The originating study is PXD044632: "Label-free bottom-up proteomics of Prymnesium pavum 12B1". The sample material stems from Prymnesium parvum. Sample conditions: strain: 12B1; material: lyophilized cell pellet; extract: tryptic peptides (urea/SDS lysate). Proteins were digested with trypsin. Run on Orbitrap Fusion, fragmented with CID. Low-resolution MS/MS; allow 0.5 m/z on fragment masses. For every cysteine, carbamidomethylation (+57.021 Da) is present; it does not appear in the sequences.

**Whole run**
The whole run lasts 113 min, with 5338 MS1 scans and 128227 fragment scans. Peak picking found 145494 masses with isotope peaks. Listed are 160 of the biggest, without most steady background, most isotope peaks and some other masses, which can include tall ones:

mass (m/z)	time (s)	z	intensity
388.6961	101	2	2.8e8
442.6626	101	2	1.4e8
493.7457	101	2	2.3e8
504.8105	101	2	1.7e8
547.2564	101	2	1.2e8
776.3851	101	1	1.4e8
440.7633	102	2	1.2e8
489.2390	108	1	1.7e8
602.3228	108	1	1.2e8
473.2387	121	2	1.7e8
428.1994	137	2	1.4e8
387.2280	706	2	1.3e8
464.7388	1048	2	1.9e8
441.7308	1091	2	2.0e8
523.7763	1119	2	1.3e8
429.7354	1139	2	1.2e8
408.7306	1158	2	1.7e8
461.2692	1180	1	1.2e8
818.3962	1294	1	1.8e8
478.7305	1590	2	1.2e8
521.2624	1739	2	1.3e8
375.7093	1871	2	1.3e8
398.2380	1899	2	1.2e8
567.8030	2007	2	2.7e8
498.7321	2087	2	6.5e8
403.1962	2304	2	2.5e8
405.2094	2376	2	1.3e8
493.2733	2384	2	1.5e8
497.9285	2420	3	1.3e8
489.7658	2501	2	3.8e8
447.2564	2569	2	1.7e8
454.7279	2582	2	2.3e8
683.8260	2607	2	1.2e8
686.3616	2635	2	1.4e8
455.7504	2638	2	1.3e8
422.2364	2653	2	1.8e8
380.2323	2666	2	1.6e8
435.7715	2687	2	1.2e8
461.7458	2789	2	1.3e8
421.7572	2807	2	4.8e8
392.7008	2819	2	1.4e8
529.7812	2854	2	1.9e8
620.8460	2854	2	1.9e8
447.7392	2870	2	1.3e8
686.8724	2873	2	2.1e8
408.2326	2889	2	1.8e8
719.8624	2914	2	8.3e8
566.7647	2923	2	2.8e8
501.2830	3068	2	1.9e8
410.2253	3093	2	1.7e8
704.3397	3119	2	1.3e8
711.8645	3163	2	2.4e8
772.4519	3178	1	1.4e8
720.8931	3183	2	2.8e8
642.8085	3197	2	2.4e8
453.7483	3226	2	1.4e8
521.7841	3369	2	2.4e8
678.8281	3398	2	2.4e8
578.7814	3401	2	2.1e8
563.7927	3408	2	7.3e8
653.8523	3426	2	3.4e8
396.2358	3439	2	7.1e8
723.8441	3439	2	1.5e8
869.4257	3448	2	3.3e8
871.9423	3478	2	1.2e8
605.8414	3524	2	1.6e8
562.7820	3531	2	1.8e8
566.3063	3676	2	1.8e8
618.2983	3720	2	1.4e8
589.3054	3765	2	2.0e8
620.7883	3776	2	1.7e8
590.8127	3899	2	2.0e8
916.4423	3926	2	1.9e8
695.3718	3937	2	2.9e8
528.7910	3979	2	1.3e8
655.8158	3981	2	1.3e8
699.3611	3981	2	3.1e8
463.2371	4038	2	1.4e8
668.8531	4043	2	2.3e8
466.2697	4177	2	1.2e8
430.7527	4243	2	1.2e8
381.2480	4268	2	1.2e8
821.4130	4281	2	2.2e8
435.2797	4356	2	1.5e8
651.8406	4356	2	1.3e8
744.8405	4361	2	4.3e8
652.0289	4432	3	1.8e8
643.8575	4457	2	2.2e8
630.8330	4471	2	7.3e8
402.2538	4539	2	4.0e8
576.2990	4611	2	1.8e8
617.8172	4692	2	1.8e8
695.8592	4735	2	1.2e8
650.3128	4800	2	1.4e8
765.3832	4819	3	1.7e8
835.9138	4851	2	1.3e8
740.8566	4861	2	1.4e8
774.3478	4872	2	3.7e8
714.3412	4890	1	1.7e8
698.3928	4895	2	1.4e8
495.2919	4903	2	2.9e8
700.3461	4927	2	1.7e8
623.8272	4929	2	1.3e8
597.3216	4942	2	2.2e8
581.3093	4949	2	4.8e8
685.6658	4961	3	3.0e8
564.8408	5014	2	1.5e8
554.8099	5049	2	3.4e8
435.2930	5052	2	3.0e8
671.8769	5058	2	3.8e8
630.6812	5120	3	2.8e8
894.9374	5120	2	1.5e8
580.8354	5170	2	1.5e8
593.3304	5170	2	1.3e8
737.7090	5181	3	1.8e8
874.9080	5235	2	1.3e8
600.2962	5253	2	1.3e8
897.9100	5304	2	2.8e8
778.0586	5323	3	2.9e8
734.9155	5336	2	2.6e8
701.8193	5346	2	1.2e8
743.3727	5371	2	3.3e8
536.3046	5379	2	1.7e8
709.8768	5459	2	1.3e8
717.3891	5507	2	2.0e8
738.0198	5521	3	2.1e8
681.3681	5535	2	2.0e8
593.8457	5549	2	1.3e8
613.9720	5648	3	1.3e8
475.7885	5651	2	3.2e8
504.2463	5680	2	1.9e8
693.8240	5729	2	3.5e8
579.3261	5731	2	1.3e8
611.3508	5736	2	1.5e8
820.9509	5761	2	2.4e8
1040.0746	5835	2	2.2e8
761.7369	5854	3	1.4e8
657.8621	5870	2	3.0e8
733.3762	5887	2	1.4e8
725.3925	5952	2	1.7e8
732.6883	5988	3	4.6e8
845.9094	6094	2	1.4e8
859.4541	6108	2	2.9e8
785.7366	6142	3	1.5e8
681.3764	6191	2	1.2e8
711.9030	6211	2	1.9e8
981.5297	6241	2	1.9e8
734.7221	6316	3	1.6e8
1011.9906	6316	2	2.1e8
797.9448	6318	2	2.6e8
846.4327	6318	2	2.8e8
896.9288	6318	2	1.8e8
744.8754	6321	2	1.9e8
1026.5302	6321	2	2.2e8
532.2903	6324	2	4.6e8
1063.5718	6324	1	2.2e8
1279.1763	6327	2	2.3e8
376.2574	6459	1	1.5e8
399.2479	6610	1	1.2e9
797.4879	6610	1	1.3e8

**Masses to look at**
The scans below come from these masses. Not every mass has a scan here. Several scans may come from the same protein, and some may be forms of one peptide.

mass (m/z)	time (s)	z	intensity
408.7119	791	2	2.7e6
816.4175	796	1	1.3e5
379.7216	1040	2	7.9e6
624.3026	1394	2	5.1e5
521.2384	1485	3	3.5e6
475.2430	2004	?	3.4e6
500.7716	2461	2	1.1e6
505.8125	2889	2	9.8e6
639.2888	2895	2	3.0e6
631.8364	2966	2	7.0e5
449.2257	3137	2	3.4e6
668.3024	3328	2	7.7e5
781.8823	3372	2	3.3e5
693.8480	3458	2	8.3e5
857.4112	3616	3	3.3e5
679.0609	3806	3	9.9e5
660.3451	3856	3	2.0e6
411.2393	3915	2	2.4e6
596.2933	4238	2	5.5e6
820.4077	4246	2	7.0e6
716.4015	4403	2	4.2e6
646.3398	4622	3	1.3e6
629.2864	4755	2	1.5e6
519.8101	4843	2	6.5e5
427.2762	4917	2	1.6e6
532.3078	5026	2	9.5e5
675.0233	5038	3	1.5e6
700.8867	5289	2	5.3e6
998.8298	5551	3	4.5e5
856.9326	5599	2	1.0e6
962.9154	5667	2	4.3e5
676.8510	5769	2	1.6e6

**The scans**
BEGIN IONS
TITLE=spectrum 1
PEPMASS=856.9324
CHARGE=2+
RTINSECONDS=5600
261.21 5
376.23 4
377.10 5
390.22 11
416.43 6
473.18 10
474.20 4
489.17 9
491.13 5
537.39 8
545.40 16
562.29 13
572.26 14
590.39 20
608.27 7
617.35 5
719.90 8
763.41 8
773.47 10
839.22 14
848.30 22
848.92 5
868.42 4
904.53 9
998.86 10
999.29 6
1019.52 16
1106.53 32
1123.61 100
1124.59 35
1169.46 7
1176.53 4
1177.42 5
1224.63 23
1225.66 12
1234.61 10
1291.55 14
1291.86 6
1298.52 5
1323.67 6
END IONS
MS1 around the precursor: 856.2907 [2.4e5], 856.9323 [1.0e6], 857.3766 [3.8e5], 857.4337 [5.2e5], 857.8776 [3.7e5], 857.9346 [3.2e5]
Top hit: LFEVTPGTM(+15.99)LATGGFR [90%]
Protein: Proteasome subunit beta (AB1Y20_012912, A0AB34IJ72)
Assignments: y11 (1123.61); y11 iso1 (1124.59); y11-NH3 (1106.53); y12 (1224.63); precursor-H2O++ (848.30); b5 (590.39); b5-H2O (572.26); a5 or y11++ (562.29); y12 iso1 (1225.66); b3 (390.22); b4 (489.17); y5 (537.39); y6 (608.27); y13 (1323.67); b2 (261.21); y8 (868.42); b11 (1176.53)

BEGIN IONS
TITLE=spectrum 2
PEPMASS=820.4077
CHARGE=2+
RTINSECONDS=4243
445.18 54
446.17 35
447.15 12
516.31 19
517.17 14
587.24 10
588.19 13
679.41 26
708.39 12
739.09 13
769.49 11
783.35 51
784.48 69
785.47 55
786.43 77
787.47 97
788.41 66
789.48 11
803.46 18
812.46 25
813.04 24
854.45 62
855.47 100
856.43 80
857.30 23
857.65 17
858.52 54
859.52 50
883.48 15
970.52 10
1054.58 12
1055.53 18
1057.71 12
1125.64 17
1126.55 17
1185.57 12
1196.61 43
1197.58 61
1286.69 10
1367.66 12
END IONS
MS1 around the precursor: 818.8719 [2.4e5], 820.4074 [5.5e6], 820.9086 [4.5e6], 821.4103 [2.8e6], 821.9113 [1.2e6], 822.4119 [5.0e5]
Top hit: ALEASSGAVAPVAAPAEE [90%]
Protein: 30S ribosomal protein S20 (AB1Y20_015452, A0AB34K1J3)
Assignments: b9 (786.43); y9 (854.45); y4 (445.18); y8 (783.35); y5 (516.31); a7 (588.19); y6 (587.24)

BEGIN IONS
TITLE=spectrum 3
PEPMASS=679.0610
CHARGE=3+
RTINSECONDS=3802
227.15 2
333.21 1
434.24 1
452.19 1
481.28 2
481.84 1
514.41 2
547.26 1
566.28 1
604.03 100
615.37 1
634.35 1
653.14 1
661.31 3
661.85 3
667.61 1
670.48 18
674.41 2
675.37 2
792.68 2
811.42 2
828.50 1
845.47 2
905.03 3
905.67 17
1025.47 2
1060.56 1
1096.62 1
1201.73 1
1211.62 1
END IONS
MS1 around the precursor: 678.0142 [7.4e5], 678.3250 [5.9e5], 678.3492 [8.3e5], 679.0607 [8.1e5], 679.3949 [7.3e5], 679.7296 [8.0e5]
Top hit: LLPGAGGPVLAKPPPAGGAAPAR [90%]
Protein: Citrate transporter-like domain-containing protein (AB1Y20_003945, A0AB34J8G9)
Assignments: y21+++ (604.03); y8 (670.48); y21++ (905.03); y18++ (792.68)

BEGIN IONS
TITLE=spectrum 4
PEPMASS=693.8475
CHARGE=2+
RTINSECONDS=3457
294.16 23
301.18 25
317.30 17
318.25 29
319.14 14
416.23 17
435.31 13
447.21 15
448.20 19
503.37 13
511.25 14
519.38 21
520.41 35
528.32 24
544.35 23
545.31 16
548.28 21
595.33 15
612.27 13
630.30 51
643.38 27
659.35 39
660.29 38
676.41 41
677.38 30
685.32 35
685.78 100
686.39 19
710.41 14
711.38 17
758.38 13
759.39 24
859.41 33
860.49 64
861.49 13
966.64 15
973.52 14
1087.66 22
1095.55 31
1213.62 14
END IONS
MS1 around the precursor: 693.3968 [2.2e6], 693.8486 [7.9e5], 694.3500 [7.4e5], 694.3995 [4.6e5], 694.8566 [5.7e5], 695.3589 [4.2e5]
Top hit: NDANLTVDQLQR [99%]
Protein: Piwi domain-containing protein (AB1Y20_010261, A0AB34K8Z3)
Assignments: precursor-NH3++ (685.78); y5 (659.35); precursor-H2O++ (685.32); y7 (859.41); b3 (301.18); b5 (528.32); y4 (544.35); y3 (416.23); b7-NH3 (711.38); b5-NH3 (511.25); b7-H2O (710.41); y6 (758.38); b6-NH3 (612.27)

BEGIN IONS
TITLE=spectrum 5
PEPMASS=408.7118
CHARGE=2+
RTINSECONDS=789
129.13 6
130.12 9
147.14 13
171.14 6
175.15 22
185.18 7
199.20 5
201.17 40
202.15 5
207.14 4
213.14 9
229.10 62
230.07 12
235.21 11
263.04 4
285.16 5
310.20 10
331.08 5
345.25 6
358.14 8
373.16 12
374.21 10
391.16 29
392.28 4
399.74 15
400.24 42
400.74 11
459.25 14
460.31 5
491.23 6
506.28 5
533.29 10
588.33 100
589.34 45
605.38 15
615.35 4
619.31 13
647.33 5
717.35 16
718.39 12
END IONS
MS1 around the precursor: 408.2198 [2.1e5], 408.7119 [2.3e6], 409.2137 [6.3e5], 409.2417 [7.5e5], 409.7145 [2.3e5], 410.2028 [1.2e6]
Top hit: VEENGIR [85%] or anything else [15%]
Protein: Metallothionein (AB1Y20_007410, A0AB34IYI8)
Assignments: y5 (588.33); b2 (229.10); y5 iso1 (589.34); a2 (201.17); y1 (175.15); y6 (717.35); precursor-H2O++ (399.74); y4 (459.25); b3 (358.14); y3 (345.25); y4 iso1 (460.31)

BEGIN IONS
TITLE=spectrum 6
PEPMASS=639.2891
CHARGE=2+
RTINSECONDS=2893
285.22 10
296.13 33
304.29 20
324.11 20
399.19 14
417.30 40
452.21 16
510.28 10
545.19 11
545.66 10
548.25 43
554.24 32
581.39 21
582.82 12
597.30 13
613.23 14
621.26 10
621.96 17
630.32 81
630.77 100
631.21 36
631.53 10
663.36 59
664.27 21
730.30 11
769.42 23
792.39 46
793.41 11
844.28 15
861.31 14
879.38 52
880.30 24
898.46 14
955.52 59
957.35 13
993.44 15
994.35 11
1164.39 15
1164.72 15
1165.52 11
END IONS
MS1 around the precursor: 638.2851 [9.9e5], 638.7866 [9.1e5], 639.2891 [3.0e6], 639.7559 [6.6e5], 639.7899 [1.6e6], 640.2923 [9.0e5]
Top hit: IGNNSEDMLER [99%]
Protein: RmlD-like substrate binding domain-containing protein (AB1Y20_014353, A0AB34IG50)
Assignments: precursor-H2O++ (630.77); y5 (663.36); y7 (879.38); y6 (792.39); y4 (548.25); y3 (417.30); y9++ (554.24); y7 iso1 (880.30); y5 iso1 (664.27); y2 (304.29); y10 (1164.39); y8 (993.44); b8-NH3 (844.28); b8 (861.31); b4 (399.19); b6-H2O (597.30); b9-NH3 (957.35); y10++ (582.82); y6 iso1 (793.41); b7 (730.30); y8 iso1 (994.35); b3 (285.22)

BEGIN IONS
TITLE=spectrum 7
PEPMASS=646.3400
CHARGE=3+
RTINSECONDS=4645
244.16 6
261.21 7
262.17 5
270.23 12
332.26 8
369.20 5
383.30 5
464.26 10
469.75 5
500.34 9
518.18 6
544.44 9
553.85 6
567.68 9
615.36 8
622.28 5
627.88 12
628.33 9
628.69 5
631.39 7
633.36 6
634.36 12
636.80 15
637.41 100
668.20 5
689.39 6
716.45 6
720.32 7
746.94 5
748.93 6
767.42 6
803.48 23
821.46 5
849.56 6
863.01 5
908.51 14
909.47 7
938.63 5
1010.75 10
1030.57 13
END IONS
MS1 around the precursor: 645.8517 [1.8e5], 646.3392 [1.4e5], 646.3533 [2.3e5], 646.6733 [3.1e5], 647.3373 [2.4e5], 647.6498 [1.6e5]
Top hit: VPGHSMTIDPVSTAVLGQK [90%]
Protein: RmlD-like substrate binding domain-containing protein (AB1Y20_014353, A0AB34IG50)
Assignments: y8 (803.48); y5 (544.44); b11++ (567.68); y10++ (500.34); y6 (615.36); y3 (332.26); y7 (716.45); b10++ (518.18); b9++ (469.75); b15++ (746.94)

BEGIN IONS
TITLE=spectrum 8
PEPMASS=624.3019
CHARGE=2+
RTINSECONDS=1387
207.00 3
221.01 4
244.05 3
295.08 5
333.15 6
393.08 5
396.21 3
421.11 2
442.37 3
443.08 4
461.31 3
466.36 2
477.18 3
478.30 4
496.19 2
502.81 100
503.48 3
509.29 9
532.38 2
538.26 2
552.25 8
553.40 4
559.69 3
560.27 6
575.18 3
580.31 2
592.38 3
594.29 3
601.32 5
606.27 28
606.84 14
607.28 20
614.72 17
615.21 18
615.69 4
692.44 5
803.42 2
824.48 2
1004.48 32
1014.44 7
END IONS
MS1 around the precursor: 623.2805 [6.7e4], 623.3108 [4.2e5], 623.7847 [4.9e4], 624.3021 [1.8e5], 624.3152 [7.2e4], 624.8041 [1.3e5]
Top hit: SGVPSQCAQVSK [99%]
Protein: Piwi domain-containing protein (AB1Y20_010261, A0AB34K8Z3)
Assignments: y9++ (502.81); y9 (1004.48); precursor-H2O++ (615.21); y10++ (552.25); b10 (1014.44); y3 (333.15); y6 (692.44); y4 (461.31); b3 (244.05); y7-NH3 (803.42); y5 (532.38); b6-H2O (538.26)

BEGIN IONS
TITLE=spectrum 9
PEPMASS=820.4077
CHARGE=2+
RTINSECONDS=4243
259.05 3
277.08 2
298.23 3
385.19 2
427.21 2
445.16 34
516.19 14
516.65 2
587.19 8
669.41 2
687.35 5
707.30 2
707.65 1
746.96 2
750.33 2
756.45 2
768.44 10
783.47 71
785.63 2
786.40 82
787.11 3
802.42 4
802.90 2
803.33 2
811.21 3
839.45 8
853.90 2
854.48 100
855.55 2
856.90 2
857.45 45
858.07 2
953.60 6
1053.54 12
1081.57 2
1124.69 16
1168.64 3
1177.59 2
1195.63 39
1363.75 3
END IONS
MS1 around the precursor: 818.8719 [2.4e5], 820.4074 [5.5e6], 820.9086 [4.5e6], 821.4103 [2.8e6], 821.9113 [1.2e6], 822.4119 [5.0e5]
The same precursor as scan 2 and at about the same time. Shared peaks include scan 2's b9, y4, y5, y6, y8 and y9.
Top hit: ALEASSGAVAPVAAPAEE [99%]
Protein: 30S ribosomal protein S20 (AB1Y20_015452, A0AB34K1J3)
Assignments: y9 (854.48); b9 (786.40); y8 (783.47); b10 (857.45); b14 (1195.63); y4 (445.16); b13 (1124.69); y5 (516.19); b12 (1053.54); b9-H2O (768.44); y6 (587.19); b10-H2O (839.45); y10 (953.60); b8 (687.35); b16 (1363.75); y2-H2O (259.05); y13 (1168.64); y12 (1081.57); b14-H2O (1177.59); b8-H2O (669.41); y2 (277.08); y9 iso1 (855.55); b4 (385.19); y4-H2O (427.21)

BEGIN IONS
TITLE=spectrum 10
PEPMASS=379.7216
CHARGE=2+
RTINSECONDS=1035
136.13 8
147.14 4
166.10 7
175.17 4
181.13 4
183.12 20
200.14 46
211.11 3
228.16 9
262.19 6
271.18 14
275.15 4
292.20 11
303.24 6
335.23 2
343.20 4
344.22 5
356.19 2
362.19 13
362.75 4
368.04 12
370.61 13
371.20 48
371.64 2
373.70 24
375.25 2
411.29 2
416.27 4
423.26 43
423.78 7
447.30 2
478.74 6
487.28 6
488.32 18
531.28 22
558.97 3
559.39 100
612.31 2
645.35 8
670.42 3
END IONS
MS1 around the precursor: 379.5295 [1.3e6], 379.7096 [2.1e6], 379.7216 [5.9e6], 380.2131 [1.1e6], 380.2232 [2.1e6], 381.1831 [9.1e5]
Top hit: AQAIIDK [85%] or AQALIDK [15%]
I/L variants: identical fragment masses.
Protein: 30S ribosomal protein S20 (AB1Y20_015452, A0AB34K1J3)
Assignments for the leading candidate: y5 (559.39); b2 (200.14); b2-NH3 (183.12); y4 (488.32); b3 (271.18); precursor-H2O++ (370.61); y2 (262.19); y6++ (344.22); y1 (147.14); y6-NH3 (670.42); y3 (375.25); b6 (612.31)

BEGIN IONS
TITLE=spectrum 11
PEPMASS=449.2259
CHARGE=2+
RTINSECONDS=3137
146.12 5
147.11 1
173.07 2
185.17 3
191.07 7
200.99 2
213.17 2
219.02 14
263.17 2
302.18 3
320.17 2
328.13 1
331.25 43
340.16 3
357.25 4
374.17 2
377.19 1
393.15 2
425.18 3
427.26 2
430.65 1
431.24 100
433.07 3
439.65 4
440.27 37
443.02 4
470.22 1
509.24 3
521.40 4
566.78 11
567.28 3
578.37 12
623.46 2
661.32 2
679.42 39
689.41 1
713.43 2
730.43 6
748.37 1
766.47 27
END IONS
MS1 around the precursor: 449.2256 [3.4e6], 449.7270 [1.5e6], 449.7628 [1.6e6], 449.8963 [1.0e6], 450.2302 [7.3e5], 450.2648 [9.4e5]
Top hit: MSTGFNIK [99%]
Protein: Proteasome subunit beta (AB1Y20_012912, A0AB34IJ72)
Assignments: y6-H2O++ (331.25); y6 (679.42); precursor-H2O++ (440.27); y7 (766.47); b2 (219.02); y5 (578.37); a2 (191.07); y3-NH3 (357.25); y4 (521.40); b3-H2O (302.18); y6++ (340.16); b2-H2O (200.99); b4 (377.19)

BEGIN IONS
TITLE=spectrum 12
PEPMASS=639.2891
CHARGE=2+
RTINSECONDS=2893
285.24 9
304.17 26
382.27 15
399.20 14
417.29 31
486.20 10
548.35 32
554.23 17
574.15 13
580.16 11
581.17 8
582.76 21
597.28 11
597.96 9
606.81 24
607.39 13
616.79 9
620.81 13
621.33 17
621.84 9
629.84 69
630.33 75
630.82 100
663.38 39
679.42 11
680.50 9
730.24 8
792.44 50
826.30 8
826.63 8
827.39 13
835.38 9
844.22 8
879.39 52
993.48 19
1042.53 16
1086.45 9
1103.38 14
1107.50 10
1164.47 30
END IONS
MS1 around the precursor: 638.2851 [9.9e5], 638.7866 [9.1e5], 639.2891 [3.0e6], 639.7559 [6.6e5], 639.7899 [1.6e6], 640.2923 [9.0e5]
The same precursor as scan 6 and at about the same time. The peaks in common include that scan's y4, y5, y6, y7, y8, y9++, y10 and y10++.
Top hit: IGNNSEDMLER [99%]
Protein: RmlD-like substrate binding domain-containing protein (AB1Y20_014353, A0AB34IG50)
Assignments: precursor-H2O++ (630.33); y7 (879.39); y6 (792.44); y5 (663.38); y4 (548.35); y3 (417.29); y10 (1164.47); y2 (304.17); y10++ (582.76); y8 (993.48); y9++ (554.23); b4-NH3 (382.27); b10 (1103.38); b4 (399.20); b6-H2O (597.28); y9 (1107.50); b5 (486.20); b10-NH3 (1086.45); b3 (285.24); b7 (730.24)

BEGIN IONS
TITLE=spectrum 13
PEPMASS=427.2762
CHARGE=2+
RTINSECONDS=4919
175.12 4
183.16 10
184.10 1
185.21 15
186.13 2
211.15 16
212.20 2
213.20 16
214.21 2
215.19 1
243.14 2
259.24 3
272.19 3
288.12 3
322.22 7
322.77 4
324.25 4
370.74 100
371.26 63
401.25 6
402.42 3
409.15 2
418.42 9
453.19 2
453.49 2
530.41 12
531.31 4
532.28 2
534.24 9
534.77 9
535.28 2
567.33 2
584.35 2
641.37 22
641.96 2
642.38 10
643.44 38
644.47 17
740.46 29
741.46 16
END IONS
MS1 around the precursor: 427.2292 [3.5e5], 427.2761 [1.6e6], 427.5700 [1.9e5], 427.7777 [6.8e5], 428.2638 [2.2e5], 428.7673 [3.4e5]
Top hit: IPLELLR [99%]
Protein: Piwi domain-containing protein (AB1Y20_010261, A0AB34K8Z3)
Assignments: y6++ (370.74); y5 (643.44); y6 (740.46); y5 iso1 (644.47); b2 (211.15); y6 iso1 (741.46); y4 (530.41); a2 (183.16); precursor-H2O++ (418.42); y5++ (322.22); y3 (401.25); y4 iso1 (531.31); y1 (175.12); b3 (324.25); y2 (288.12); b4 (453.19)

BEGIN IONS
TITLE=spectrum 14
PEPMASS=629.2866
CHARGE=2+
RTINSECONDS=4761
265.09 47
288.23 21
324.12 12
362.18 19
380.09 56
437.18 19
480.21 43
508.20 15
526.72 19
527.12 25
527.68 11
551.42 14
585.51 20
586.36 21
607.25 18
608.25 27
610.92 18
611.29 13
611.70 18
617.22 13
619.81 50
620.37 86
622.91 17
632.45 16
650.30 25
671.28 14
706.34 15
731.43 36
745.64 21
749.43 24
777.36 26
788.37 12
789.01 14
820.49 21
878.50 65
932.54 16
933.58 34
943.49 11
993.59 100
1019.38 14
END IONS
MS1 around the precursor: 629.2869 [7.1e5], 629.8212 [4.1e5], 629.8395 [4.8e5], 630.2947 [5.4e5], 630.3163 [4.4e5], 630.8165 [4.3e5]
Top hit: DSYAAVVASMDK as its M+1 isotope [90%]
Protein: Piwi domain-containing protein (AB1Y20_010261, A0AB34K8Z3)
Assignments: precursor-H2O++ (619.81); y4 (480.21); b8 (777.36); y6 (650.30); y7 (749.43); y8 (820.49); b4 (437.18); b6 (607.25); b5 (508.20); b7 (706.34)

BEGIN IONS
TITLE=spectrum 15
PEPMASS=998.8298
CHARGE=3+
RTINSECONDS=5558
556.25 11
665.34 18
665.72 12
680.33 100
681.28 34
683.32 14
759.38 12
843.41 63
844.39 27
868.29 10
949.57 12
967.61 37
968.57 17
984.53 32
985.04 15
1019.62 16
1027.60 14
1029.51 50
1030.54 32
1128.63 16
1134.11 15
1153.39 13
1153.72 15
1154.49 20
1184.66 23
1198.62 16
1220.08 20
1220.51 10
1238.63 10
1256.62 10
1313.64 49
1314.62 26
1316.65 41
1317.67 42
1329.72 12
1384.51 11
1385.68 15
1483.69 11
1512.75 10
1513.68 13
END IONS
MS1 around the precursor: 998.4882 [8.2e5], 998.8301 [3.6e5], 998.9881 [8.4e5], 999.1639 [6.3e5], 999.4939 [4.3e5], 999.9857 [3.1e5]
Top hit: AEELLATNGQPAAGGIGDPGRPFIADVDSR [60%] or anything else [40%]
Protein: Uncharacterized protein (AB1Y20_019616, A0AB34JRK7), if the peptide is right
Assignments: y20++ (984.53); y24++ (1184.66); y25++ (1220.08); y12++ (665.34); y9 (1019.62); y23++ (1134.11); b10 (1027.60); y12 (1329.72); y14-H2O (1483.69); b5 (556.25); a13 (1238.63)

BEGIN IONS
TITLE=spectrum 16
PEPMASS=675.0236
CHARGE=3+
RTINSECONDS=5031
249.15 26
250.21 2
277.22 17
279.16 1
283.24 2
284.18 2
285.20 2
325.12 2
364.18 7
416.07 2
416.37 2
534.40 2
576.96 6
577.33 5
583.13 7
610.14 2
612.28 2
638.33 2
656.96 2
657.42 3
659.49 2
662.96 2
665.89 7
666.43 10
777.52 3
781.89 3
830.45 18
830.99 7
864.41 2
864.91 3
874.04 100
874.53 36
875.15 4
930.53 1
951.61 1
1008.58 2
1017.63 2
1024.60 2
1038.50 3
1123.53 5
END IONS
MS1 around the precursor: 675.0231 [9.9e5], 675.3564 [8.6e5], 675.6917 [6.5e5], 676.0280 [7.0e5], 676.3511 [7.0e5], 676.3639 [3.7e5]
Top hit: YISPPLTQHEANILMAPK [90%]
Protein: Uncharacterized protein (AB1Y20_021734, A0AB34JN27)
Assignments: y16++ (874.04); a2 (249.15); y15++ (830.45); b2 (277.22); y16+++ (583.13); b3 (364.18); y10 (1123.53); y14++ (781.89); y16-H2O++ (864.91)

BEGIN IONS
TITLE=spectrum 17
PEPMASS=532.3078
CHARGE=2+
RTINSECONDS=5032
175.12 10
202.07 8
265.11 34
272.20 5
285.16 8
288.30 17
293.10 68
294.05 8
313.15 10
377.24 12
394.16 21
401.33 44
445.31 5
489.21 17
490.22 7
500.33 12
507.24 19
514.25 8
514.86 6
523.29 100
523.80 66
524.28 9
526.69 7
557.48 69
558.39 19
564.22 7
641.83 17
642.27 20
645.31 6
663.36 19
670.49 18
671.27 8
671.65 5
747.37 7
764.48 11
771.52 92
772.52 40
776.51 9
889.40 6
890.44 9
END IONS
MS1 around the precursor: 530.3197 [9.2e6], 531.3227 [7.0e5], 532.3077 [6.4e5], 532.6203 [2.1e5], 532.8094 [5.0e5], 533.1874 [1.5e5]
Top hit: YETLGVLIR [99%]
Protein: Uncharacterized protein (AB1Y20_021734, A0AB34JN27)
Assignments: precursor-H2O++ (523.29); y7 (771.52); y5 (557.48); b2 (293.10); y3 (401.33); y7 iso1 (772.52); a2 (265.11); b3 (394.16); y5 iso1 (558.39); b4 (507.24); b6 (663.36); y6 (670.49); y2 (288.30); b4-H2O (489.21); y4 (500.33); y7-H2O++ or b3-NH3 (377.24); y1 (175.12); b7 (776.51); b4-H2O iso1 (490.22); b5 (564.22); b6-H2O (645.31); b8 (889.40)

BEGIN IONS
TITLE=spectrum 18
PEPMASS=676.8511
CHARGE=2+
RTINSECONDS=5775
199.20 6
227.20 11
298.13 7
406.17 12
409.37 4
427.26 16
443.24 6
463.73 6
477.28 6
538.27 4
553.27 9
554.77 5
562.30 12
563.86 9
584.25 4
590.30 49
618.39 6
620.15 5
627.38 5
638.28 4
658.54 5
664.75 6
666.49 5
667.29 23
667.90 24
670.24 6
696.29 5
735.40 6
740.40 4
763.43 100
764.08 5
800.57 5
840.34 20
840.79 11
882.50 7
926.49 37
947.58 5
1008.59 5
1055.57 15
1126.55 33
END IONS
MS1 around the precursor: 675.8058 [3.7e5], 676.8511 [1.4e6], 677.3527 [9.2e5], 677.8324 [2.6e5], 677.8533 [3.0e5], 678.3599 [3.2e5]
Top hit: LLAEYPLFACR [99%]
Protein: RmlD-like substrate binding domain-containing protein (AB1Y20_014353, A0AB34IG50)
Assignments: y6 (763.43); b5 (590.30); y7 (926.49); y9 (1126.55); precursor-H2O++ (667.90); b4 (427.26); y8 (1055.57); a5 (562.30); y3 (406.17); b2 (227.20); y4 (553.27); y9++ (563.86); b3 (298.13); y7++ (463.73); a2 (199.20); y9-H2O++ (554.77); b8 (947.58); y5 (666.49); b7 (800.57); b4-H2O (409.37)

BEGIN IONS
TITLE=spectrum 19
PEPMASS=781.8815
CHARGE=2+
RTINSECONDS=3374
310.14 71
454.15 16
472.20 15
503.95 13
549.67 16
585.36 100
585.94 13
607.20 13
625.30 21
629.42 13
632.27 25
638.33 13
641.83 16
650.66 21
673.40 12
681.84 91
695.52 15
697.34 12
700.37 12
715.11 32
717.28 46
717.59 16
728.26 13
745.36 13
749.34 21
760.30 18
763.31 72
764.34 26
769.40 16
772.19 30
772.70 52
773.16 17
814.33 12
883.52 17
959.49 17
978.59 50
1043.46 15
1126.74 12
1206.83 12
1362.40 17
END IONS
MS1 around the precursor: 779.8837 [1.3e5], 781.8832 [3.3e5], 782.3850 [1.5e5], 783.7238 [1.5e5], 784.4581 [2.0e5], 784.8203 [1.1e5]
Top hit: TVVGDDEFDPNKVK [90%]
Protein: Uncharacterized protein (AB1Y20_021734, A0AB34JN27)
Assignments: y5 (585.36); y12++ (681.84); precursor-H2O++ (772.70); b9 (978.59); y11++ (632.27); y8-NH3 (959.49); b5-H2O (454.15); b5 (472.20); y6 (700.37)

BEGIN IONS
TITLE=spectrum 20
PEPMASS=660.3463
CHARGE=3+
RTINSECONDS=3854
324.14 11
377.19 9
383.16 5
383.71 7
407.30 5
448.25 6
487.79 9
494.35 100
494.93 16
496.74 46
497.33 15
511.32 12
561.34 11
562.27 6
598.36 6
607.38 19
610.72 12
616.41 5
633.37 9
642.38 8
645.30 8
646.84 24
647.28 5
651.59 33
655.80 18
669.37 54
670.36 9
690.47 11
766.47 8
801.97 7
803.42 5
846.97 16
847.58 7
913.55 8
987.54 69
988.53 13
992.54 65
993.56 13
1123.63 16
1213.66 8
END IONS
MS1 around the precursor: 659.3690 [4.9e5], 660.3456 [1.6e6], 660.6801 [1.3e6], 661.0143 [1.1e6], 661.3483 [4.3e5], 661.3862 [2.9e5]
Top hit: ASKPVGEPPEPSLELATEK [99%]
Protein: Uncharacterized protein (AB1Y20_021734, A0AB34JN27)
Assignments: y9++ (494.35); y9 (987.54); b10 (992.54); b7 (669.37); b10++ (496.74); y12-H2O++ (646.84); y11++ (607.38); y12++ (655.80); y16++ (846.97); y9 iso1 (988.53); b10 iso1 (993.56); y6 (690.47); y5 (561.34); b7 iso1 (670.36); b10-H2O++ (487.79); y3 (377.19); y11 (1213.66); b13++ (645.30); b8 (766.47); b16++ (801.97); b8++ (383.71); y11-H2O++ (598.36); y4 (448.25); y7 (803.42)

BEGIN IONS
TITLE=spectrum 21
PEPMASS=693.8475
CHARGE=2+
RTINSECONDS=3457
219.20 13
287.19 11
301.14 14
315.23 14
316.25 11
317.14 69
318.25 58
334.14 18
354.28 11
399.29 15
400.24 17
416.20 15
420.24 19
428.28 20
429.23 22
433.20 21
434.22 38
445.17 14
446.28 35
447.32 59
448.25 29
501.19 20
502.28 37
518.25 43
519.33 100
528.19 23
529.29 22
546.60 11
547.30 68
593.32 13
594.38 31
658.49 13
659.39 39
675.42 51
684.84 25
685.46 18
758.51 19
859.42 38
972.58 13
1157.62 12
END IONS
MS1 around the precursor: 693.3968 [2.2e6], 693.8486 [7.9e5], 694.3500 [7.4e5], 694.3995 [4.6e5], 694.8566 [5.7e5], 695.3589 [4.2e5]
The same precursor as scan 4 and at about the same time. Recurring here: scan 4's b3, b5, y3, y5, y6 and y7.
Top hit: NDANLTVDQLQR [99%]
Protein: Piwi domain-containing protein (AB1Y20_010261, A0AB34K8Z3)
Assignments: y5 (659.39); y7 (859.42); precursor-H2O++ (684.84); b5 (528.19); y6 (758.51); y3-NH3 (399.29); y3 (416.20); b3 (301.14); y8 (972.58); y10 (1157.62)

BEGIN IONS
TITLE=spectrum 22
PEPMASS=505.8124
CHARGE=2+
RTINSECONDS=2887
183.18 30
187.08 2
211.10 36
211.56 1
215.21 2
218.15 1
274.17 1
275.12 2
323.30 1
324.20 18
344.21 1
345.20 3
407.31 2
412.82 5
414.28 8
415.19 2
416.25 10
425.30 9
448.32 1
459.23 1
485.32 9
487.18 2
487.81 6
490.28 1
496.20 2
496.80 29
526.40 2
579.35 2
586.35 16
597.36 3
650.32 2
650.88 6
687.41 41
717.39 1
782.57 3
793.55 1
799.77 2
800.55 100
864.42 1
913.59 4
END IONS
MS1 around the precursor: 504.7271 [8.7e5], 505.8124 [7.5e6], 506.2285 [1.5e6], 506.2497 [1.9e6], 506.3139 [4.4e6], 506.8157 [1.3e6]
Top hit: PILTTAPVAK [99%]
Protein: Uncharacterized protein (AB1Y20_008875, A0AB34IRS4)
Assignments: y8 (800.55); y7 (687.41); b2 (211.10); a2 (183.18); precursor-H2O++ (496.80); b3 (324.20); y6 (586.35); y5 (485.32); b4 (425.30); y4 (414.28); y9 (913.59); b6 (597.36); y8-H2O (782.57); b4-H2O (407.31); b5 (526.40); b6-H2O (579.35); y4 iso1 (415.19); y2 (218.15)

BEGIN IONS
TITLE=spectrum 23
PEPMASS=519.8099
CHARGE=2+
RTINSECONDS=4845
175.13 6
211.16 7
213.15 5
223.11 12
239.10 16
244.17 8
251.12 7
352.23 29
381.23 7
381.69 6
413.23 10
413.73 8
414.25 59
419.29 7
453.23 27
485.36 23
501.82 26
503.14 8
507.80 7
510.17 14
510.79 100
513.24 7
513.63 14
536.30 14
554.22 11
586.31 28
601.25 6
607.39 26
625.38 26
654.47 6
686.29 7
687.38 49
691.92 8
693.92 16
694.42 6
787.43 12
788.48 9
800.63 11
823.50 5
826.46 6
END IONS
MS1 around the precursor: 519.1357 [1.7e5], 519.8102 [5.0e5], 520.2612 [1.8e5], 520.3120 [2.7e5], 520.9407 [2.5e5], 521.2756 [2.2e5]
Relative to scan 22, this peptide measures about 27.99 Da heavier. Recurring here: that scan's y4, y5, y6 and y7. Moved by the same mass: that scan's b2 to 239.10, b3 to 352.23, b4 to 453.23, b5 to 554.22, b6 to 625.38.
Top hit: (+27.99)-PILTTAPVAK [85%] or anything else [15%]
Protein: Uncharacterized protein (AB1Y20_008875, A0AB34IRS4)
Assignments: precursor-H2O++ (510.79); y4 (414.25); y7 (687.38); b3 (352.23); y6 (586.31); b4 (453.23); b6-H2O (607.39); b6 (625.38); y5 (485.36); b2 (239.10); b5-H2O (536.30); b5 (554.22); a2 (211.16); a7 (694.42)

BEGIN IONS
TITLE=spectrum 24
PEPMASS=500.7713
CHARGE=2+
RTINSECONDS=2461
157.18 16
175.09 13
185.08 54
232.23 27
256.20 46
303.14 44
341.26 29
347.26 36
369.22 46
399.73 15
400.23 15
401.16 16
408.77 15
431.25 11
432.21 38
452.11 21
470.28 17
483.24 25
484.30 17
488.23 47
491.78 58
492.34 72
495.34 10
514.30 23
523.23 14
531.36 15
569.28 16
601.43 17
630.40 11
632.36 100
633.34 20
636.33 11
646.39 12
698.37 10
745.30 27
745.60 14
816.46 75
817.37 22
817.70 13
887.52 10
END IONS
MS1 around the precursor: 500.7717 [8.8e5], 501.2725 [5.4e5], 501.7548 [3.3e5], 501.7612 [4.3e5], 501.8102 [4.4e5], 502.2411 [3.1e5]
Top hit: IAALEAEAGR [99%]
Protein: Centrosomal protein of 162 kDa (AB1Y20_022254, A0AB34JGE1)
Assignments: y6 (632.36); y8 (816.46); precursor-H2O++ (491.78); b2 (185.08); b3 (256.20); b4 (369.22); y3 (303.14); y4 (432.21); a4 (341.26); y2 (232.23); y7 (745.30); y8 iso1 (817.37); y6 iso1 (633.34); a5 (470.28); b6 (569.28); a2 or y1-H2O (157.18); y8++ (408.77); y1 (175.09); y9 (887.52); b7 (698.37)

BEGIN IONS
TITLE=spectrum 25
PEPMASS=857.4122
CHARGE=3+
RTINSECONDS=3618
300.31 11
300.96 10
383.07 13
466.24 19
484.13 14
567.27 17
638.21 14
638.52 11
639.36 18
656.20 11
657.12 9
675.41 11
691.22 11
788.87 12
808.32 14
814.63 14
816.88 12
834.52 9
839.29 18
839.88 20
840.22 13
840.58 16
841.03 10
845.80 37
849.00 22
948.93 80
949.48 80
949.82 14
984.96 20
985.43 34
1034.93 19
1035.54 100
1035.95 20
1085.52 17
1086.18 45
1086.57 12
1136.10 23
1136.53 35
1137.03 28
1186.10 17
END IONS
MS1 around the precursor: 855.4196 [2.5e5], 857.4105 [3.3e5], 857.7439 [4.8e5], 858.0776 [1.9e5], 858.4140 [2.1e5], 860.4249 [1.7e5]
Top hit: EAVTTTAPVLGEGSSANASHSDEIAR [60%] or anything else [40%]
Protein: Centrosomal protein of 162 kDa (AB1Y20_022254, A0AB34JGE1), if the peptide is right
Assignments: y19++ (948.93); y23++ (1136.53); y9 (985.43); y20++ or b21++ (984.96); y21++ (1034.93); y22++ (1085.52); y25+++ (814.63); b3 (300.31)

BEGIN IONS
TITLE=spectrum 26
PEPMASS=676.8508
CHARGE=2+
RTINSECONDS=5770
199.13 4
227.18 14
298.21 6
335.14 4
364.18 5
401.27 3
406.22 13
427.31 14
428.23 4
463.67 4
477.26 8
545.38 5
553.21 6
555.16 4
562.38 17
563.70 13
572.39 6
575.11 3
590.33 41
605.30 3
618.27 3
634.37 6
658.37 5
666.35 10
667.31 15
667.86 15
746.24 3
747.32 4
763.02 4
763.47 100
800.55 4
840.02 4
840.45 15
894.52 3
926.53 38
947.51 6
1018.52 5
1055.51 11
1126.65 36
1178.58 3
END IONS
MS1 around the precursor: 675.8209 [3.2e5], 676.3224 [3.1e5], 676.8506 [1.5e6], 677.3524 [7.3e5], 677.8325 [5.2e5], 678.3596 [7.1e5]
Same precursor as scan 18 and at about the same time. Recurring here: scan 18's y4, y5, y6, y7, y7++, y8, y9 and y9++.
Top hit: LLAEYPLFACR [99%]
Protein: RmlD-like substrate binding domain-containing protein (AB1Y20_014353, A0AB34IG50)
Assignments: y6 (763.47); b5 (590.33); y7 (926.53); y9 (1126.65); a5 (562.38); precursor-H2O++ (667.86); b2 (227.18); b4 (427.31); y3 (406.22); y9++ (563.70); y8 (1055.51); y5 (666.35); y4 (553.21); b3 (298.21); b8 (947.51); b5-H2O (572.39); b9 (1018.52); b4 iso1 (428.23); y2 (335.14); a2 (199.13); b7 (800.55); y7++ (463.67); b10 (1178.58)

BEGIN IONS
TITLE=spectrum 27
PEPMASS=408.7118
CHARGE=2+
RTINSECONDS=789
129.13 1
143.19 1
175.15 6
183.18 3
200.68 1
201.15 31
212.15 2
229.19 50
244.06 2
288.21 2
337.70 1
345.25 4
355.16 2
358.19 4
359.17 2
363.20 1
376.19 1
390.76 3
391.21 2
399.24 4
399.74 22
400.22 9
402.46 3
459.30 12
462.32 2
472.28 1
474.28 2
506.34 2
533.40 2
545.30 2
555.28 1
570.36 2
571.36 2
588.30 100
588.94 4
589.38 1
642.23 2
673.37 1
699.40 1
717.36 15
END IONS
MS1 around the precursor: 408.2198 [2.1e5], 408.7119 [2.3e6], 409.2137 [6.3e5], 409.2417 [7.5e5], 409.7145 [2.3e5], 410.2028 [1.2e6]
The same precursor as scan 5 and at about the same time. Recurring here: that scan's b2, b3, y1, y3, y4, y5 and y6.
Top hit: VEENGIR [95%]
Protein: Metallothionein (AB1Y20_007410, A0AB34IYI8)
Assignments: y5 (588.30); b2 (229.19); a2 (201.15); precursor-H2O++ (399.74); y6 (717.36); y4 (459.30); y1 (175.15); y3 (345.25); b3 (358.19); y5-H2O (570.36)

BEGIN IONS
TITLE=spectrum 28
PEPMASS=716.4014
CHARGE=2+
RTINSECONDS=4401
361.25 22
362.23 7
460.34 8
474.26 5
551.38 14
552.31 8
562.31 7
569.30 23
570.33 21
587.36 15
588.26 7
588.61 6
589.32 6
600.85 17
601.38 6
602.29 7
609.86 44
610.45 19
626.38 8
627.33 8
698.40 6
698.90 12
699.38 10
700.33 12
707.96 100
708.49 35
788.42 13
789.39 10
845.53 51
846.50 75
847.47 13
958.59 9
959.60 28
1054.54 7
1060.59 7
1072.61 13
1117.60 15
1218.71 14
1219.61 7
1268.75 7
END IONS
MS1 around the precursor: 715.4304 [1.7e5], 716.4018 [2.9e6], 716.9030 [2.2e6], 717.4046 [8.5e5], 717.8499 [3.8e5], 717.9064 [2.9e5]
Top hit: TLTGTIGAQEVTLK [90%]
Protein: Uncharacterized protein (AB1Y20_021734, A0AB34JN27)
Assignments: y8 (845.53); b6-H2O (569.30); y3 (361.25); b6 (587.36); y7 (788.42); y6-NH3 (700.33); y6-H2O (699.38); y9 (958.59); b7-H2O (626.38); y4 (460.34); b11-NH3 (1054.54); y3 iso1 (362.23); b6 iso1 (588.26); b13-NH3 (1268.75); b8-NH3 (698.40); b5 (474.26)

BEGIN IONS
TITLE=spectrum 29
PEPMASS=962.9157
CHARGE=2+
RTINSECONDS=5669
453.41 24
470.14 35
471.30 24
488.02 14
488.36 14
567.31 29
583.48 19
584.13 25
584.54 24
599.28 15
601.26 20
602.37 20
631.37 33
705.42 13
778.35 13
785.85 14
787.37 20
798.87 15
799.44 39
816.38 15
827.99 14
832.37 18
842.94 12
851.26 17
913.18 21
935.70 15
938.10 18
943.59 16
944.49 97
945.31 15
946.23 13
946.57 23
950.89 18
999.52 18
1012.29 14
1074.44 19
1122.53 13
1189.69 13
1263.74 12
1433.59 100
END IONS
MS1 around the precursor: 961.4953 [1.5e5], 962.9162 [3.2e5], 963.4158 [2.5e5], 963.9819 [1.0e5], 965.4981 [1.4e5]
Top hit: SFEQPFDGAFGTSEYSR [90%]
Protein: DUF6816 domain-containing protein (AB1Y20_007106, A0AB34IZH8)
Assignments: y13 (1433.59); y7 (799.44); y8 (946.57); y10 (1074.44); b7 (851.26); y11 (1189.69)

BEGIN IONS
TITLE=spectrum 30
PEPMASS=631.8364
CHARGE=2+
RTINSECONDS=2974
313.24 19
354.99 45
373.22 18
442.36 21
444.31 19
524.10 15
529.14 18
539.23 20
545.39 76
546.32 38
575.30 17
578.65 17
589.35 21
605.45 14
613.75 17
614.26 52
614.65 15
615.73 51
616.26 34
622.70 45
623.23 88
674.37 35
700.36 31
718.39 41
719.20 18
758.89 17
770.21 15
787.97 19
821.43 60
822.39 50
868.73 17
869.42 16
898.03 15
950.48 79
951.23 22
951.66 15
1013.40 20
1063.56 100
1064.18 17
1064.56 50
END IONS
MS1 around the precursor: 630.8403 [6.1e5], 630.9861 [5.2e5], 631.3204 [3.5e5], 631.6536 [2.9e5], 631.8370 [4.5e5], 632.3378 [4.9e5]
Top hit: unknown

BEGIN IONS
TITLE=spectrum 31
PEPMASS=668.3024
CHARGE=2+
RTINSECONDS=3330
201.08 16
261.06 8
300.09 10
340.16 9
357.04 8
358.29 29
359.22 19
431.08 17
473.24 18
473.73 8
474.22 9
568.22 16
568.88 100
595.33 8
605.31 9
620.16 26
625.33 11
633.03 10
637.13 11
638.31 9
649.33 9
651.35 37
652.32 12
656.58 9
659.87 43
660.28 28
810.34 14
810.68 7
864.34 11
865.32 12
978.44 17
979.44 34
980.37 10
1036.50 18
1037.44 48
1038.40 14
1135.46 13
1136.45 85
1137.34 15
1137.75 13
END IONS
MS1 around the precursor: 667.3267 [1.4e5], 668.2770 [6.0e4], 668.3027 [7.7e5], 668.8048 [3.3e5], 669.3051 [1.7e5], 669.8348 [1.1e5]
Compared with scan 19, the neutral mass is about 227.16 Da lighter. Recurring here: scan 19's b9. Shifted by that mass, divided by the ion's charge: scan 19's y5 to 358.29 (y3 here), y6 to 473.24 (y4 here), y12++ to 568.22 (y10++ here).
Top hit: TVVGDDEFDPNK [99%]
Protein: Uncharacterized protein (AB1Y20_021734, A0AB34JN27)
Assignments: y8 (979.44); y3 (358.29); precursor-NH3++ (660.28); y5 (620.16); y4 (473.24); y9 (1036.50); b9 (978.44); b2 (201.08); y10++ (568.22); y10 (1135.46); y7 (864.34); y8 iso1 (980.37); b3 (300.09); y3-H2O (340.16); y2 (261.06); b4 (357.04)

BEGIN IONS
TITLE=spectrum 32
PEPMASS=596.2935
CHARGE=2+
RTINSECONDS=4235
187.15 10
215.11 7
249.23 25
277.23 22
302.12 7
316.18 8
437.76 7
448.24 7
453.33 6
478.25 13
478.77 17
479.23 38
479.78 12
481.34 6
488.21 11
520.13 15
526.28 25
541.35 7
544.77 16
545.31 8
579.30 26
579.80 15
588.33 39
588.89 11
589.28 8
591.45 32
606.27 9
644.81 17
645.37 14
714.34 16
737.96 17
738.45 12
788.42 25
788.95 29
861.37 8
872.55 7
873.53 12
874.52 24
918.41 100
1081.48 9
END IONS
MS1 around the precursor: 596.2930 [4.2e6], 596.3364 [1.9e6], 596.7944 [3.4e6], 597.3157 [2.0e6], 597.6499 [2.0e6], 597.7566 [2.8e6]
Top hit: unknown

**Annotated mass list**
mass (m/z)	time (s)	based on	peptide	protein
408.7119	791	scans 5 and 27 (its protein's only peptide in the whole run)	VEENGIR	Metallothionein (A0AB34IYI8) (rests on one peptide)
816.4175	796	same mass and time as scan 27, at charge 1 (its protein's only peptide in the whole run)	VEENGIR	Metallothionein (A0AB34IYI8) (rests on one peptide)
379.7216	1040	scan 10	AQAIIDK	30S ribosomal protein S20 (A0AB34K1J3)
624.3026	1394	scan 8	SGVPSQCAQVSK	Piwi domain-containing protein (A0AB34K8Z3)
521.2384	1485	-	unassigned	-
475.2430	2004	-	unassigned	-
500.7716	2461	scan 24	IAALEAEAGR	Centrosomal protein of 162 kDa (A0AB34JGE1)
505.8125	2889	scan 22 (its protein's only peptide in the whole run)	PILTTAPVAK	Uncharacterized protein (A0AB34IRS4) (rests on one peptide)
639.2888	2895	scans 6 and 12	IGNNSEDMLER	RmlD-like substrate binding domain-containing protein (A0AB34IG50)
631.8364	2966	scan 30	unassigned	-
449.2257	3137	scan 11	MSTGFNIK	Proteasome subunit beta (A0AB34IJ72)
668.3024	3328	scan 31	TVVGDDEFDPNK	Uncharacterized protein (A0AB34JN27)
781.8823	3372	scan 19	TVVGDDEFDPNKVK	Uncharacterized protein (A0AB34JN27)
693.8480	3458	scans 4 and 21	NDANLTVDQLQR	Piwi domain-containing protein (A0AB34K8Z3)
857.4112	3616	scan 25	EAVTTTAPVLGEGSSANASHSDEIAR (uncertain)	Centrosomal protein of 162 kDa (A0AB34JGE1), if the peptide is right
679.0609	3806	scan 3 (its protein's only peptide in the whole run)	LLPGAGGPVLAKPPPAGGAAPAR	Citrate transporter-like domain-containing protein (A0AB34J8G9) (rests on one peptide)
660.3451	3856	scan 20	ASKPVGEPPEPSLELATEK	Uncharacterized protein (A0AB34JN27)
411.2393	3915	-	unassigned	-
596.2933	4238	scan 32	unassigned	-
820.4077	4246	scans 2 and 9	ALEASSGAVAPVAAPAEE	30S ribosomal protein S20 (A0AB34K1J3)
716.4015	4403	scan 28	TLTGTIGAQEVTLK	Uncharacterized protein (A0AB34JN27)
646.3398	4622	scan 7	VPGHSMTIDPVSTAVLGQK	RmlD-like substrate binding domain-containing protein (A0AB34IG50)
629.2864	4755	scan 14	DSYAAVVASMDK as its M+1 isotope	Piwi domain-containing protein (A0AB34K8Z3)
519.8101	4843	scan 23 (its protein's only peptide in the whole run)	(+27.99)-PILTTAPVAK	Uncharacterized protein (A0AB34IRS4) (rests on one peptide)
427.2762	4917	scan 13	IPLELLR	Piwi domain-containing protein (A0AB34K8Z3)
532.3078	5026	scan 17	YETLGVLIR	Uncharacterized protein (A0AB34JN27)
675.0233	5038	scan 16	YISPPLTQHEANILMAPK	Uncharacterized protein (A0AB34JN27)
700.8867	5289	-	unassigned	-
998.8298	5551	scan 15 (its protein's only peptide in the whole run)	AEELLATNGQPAAGGIGDPGRPFIADVDSR (uncertain)	Uncharacterized protein (A0AB34JRK7), if the peptide is right (rests on one peptide)
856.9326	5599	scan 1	LFEVTPGTM(+15.99)LATGGFR	Proteasome subunit beta (A0AB34IJ72)
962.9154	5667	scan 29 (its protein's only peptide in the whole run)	SFEQPFDGAFGTSEYSR	DUF6816 domain-containing protein (A0AB34IZH8) (rests on one peptide)
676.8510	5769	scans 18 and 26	LLAEYPLFACR	RmlD-like substrate binding domain-containing protein (A0AB34IG50)

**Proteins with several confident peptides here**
- Scans 1 and 11: 2 peptides of Proteasome subunit beta (AB1Y20_012912, A0AB34IJ72). These scans cover residues 55-62 and 69-84 of its 244 residues.
- Scans 2, 9 and 10: 2 peptides of 30S ribosomal protein S20 (AB1Y20_015452, A0AB34K1J3). These scans cover residues 90-96 and 121-138 of its 138 residues.
- Scans 4, 8, 13, 14 and 21: 4 peptides of Piwi domain-containing protein (AB1Y20_010261, A0AB34K8Z3). These scans cover residues 444-450, 661-672, 729-740 and 885-896 of its 970 residues.
- Scans 6, 7, 12, 18 and 26: 3 peptides of RmlD-like substrate binding domain-containing protein (AB1Y20_014353, A0AB34IG50). These scans cover residues 261-279, 293-303 and 532-542 of its 707 residues.
- Scans 16, 17, 19, 20, 28 and 31: 6 peptides of Uncharacterized protein (AB1Y20_021734, A0AB34JN27). These scans cover residues 11-29, 230-238, 317-330, 506-523 and 775-788 of its 854 residues.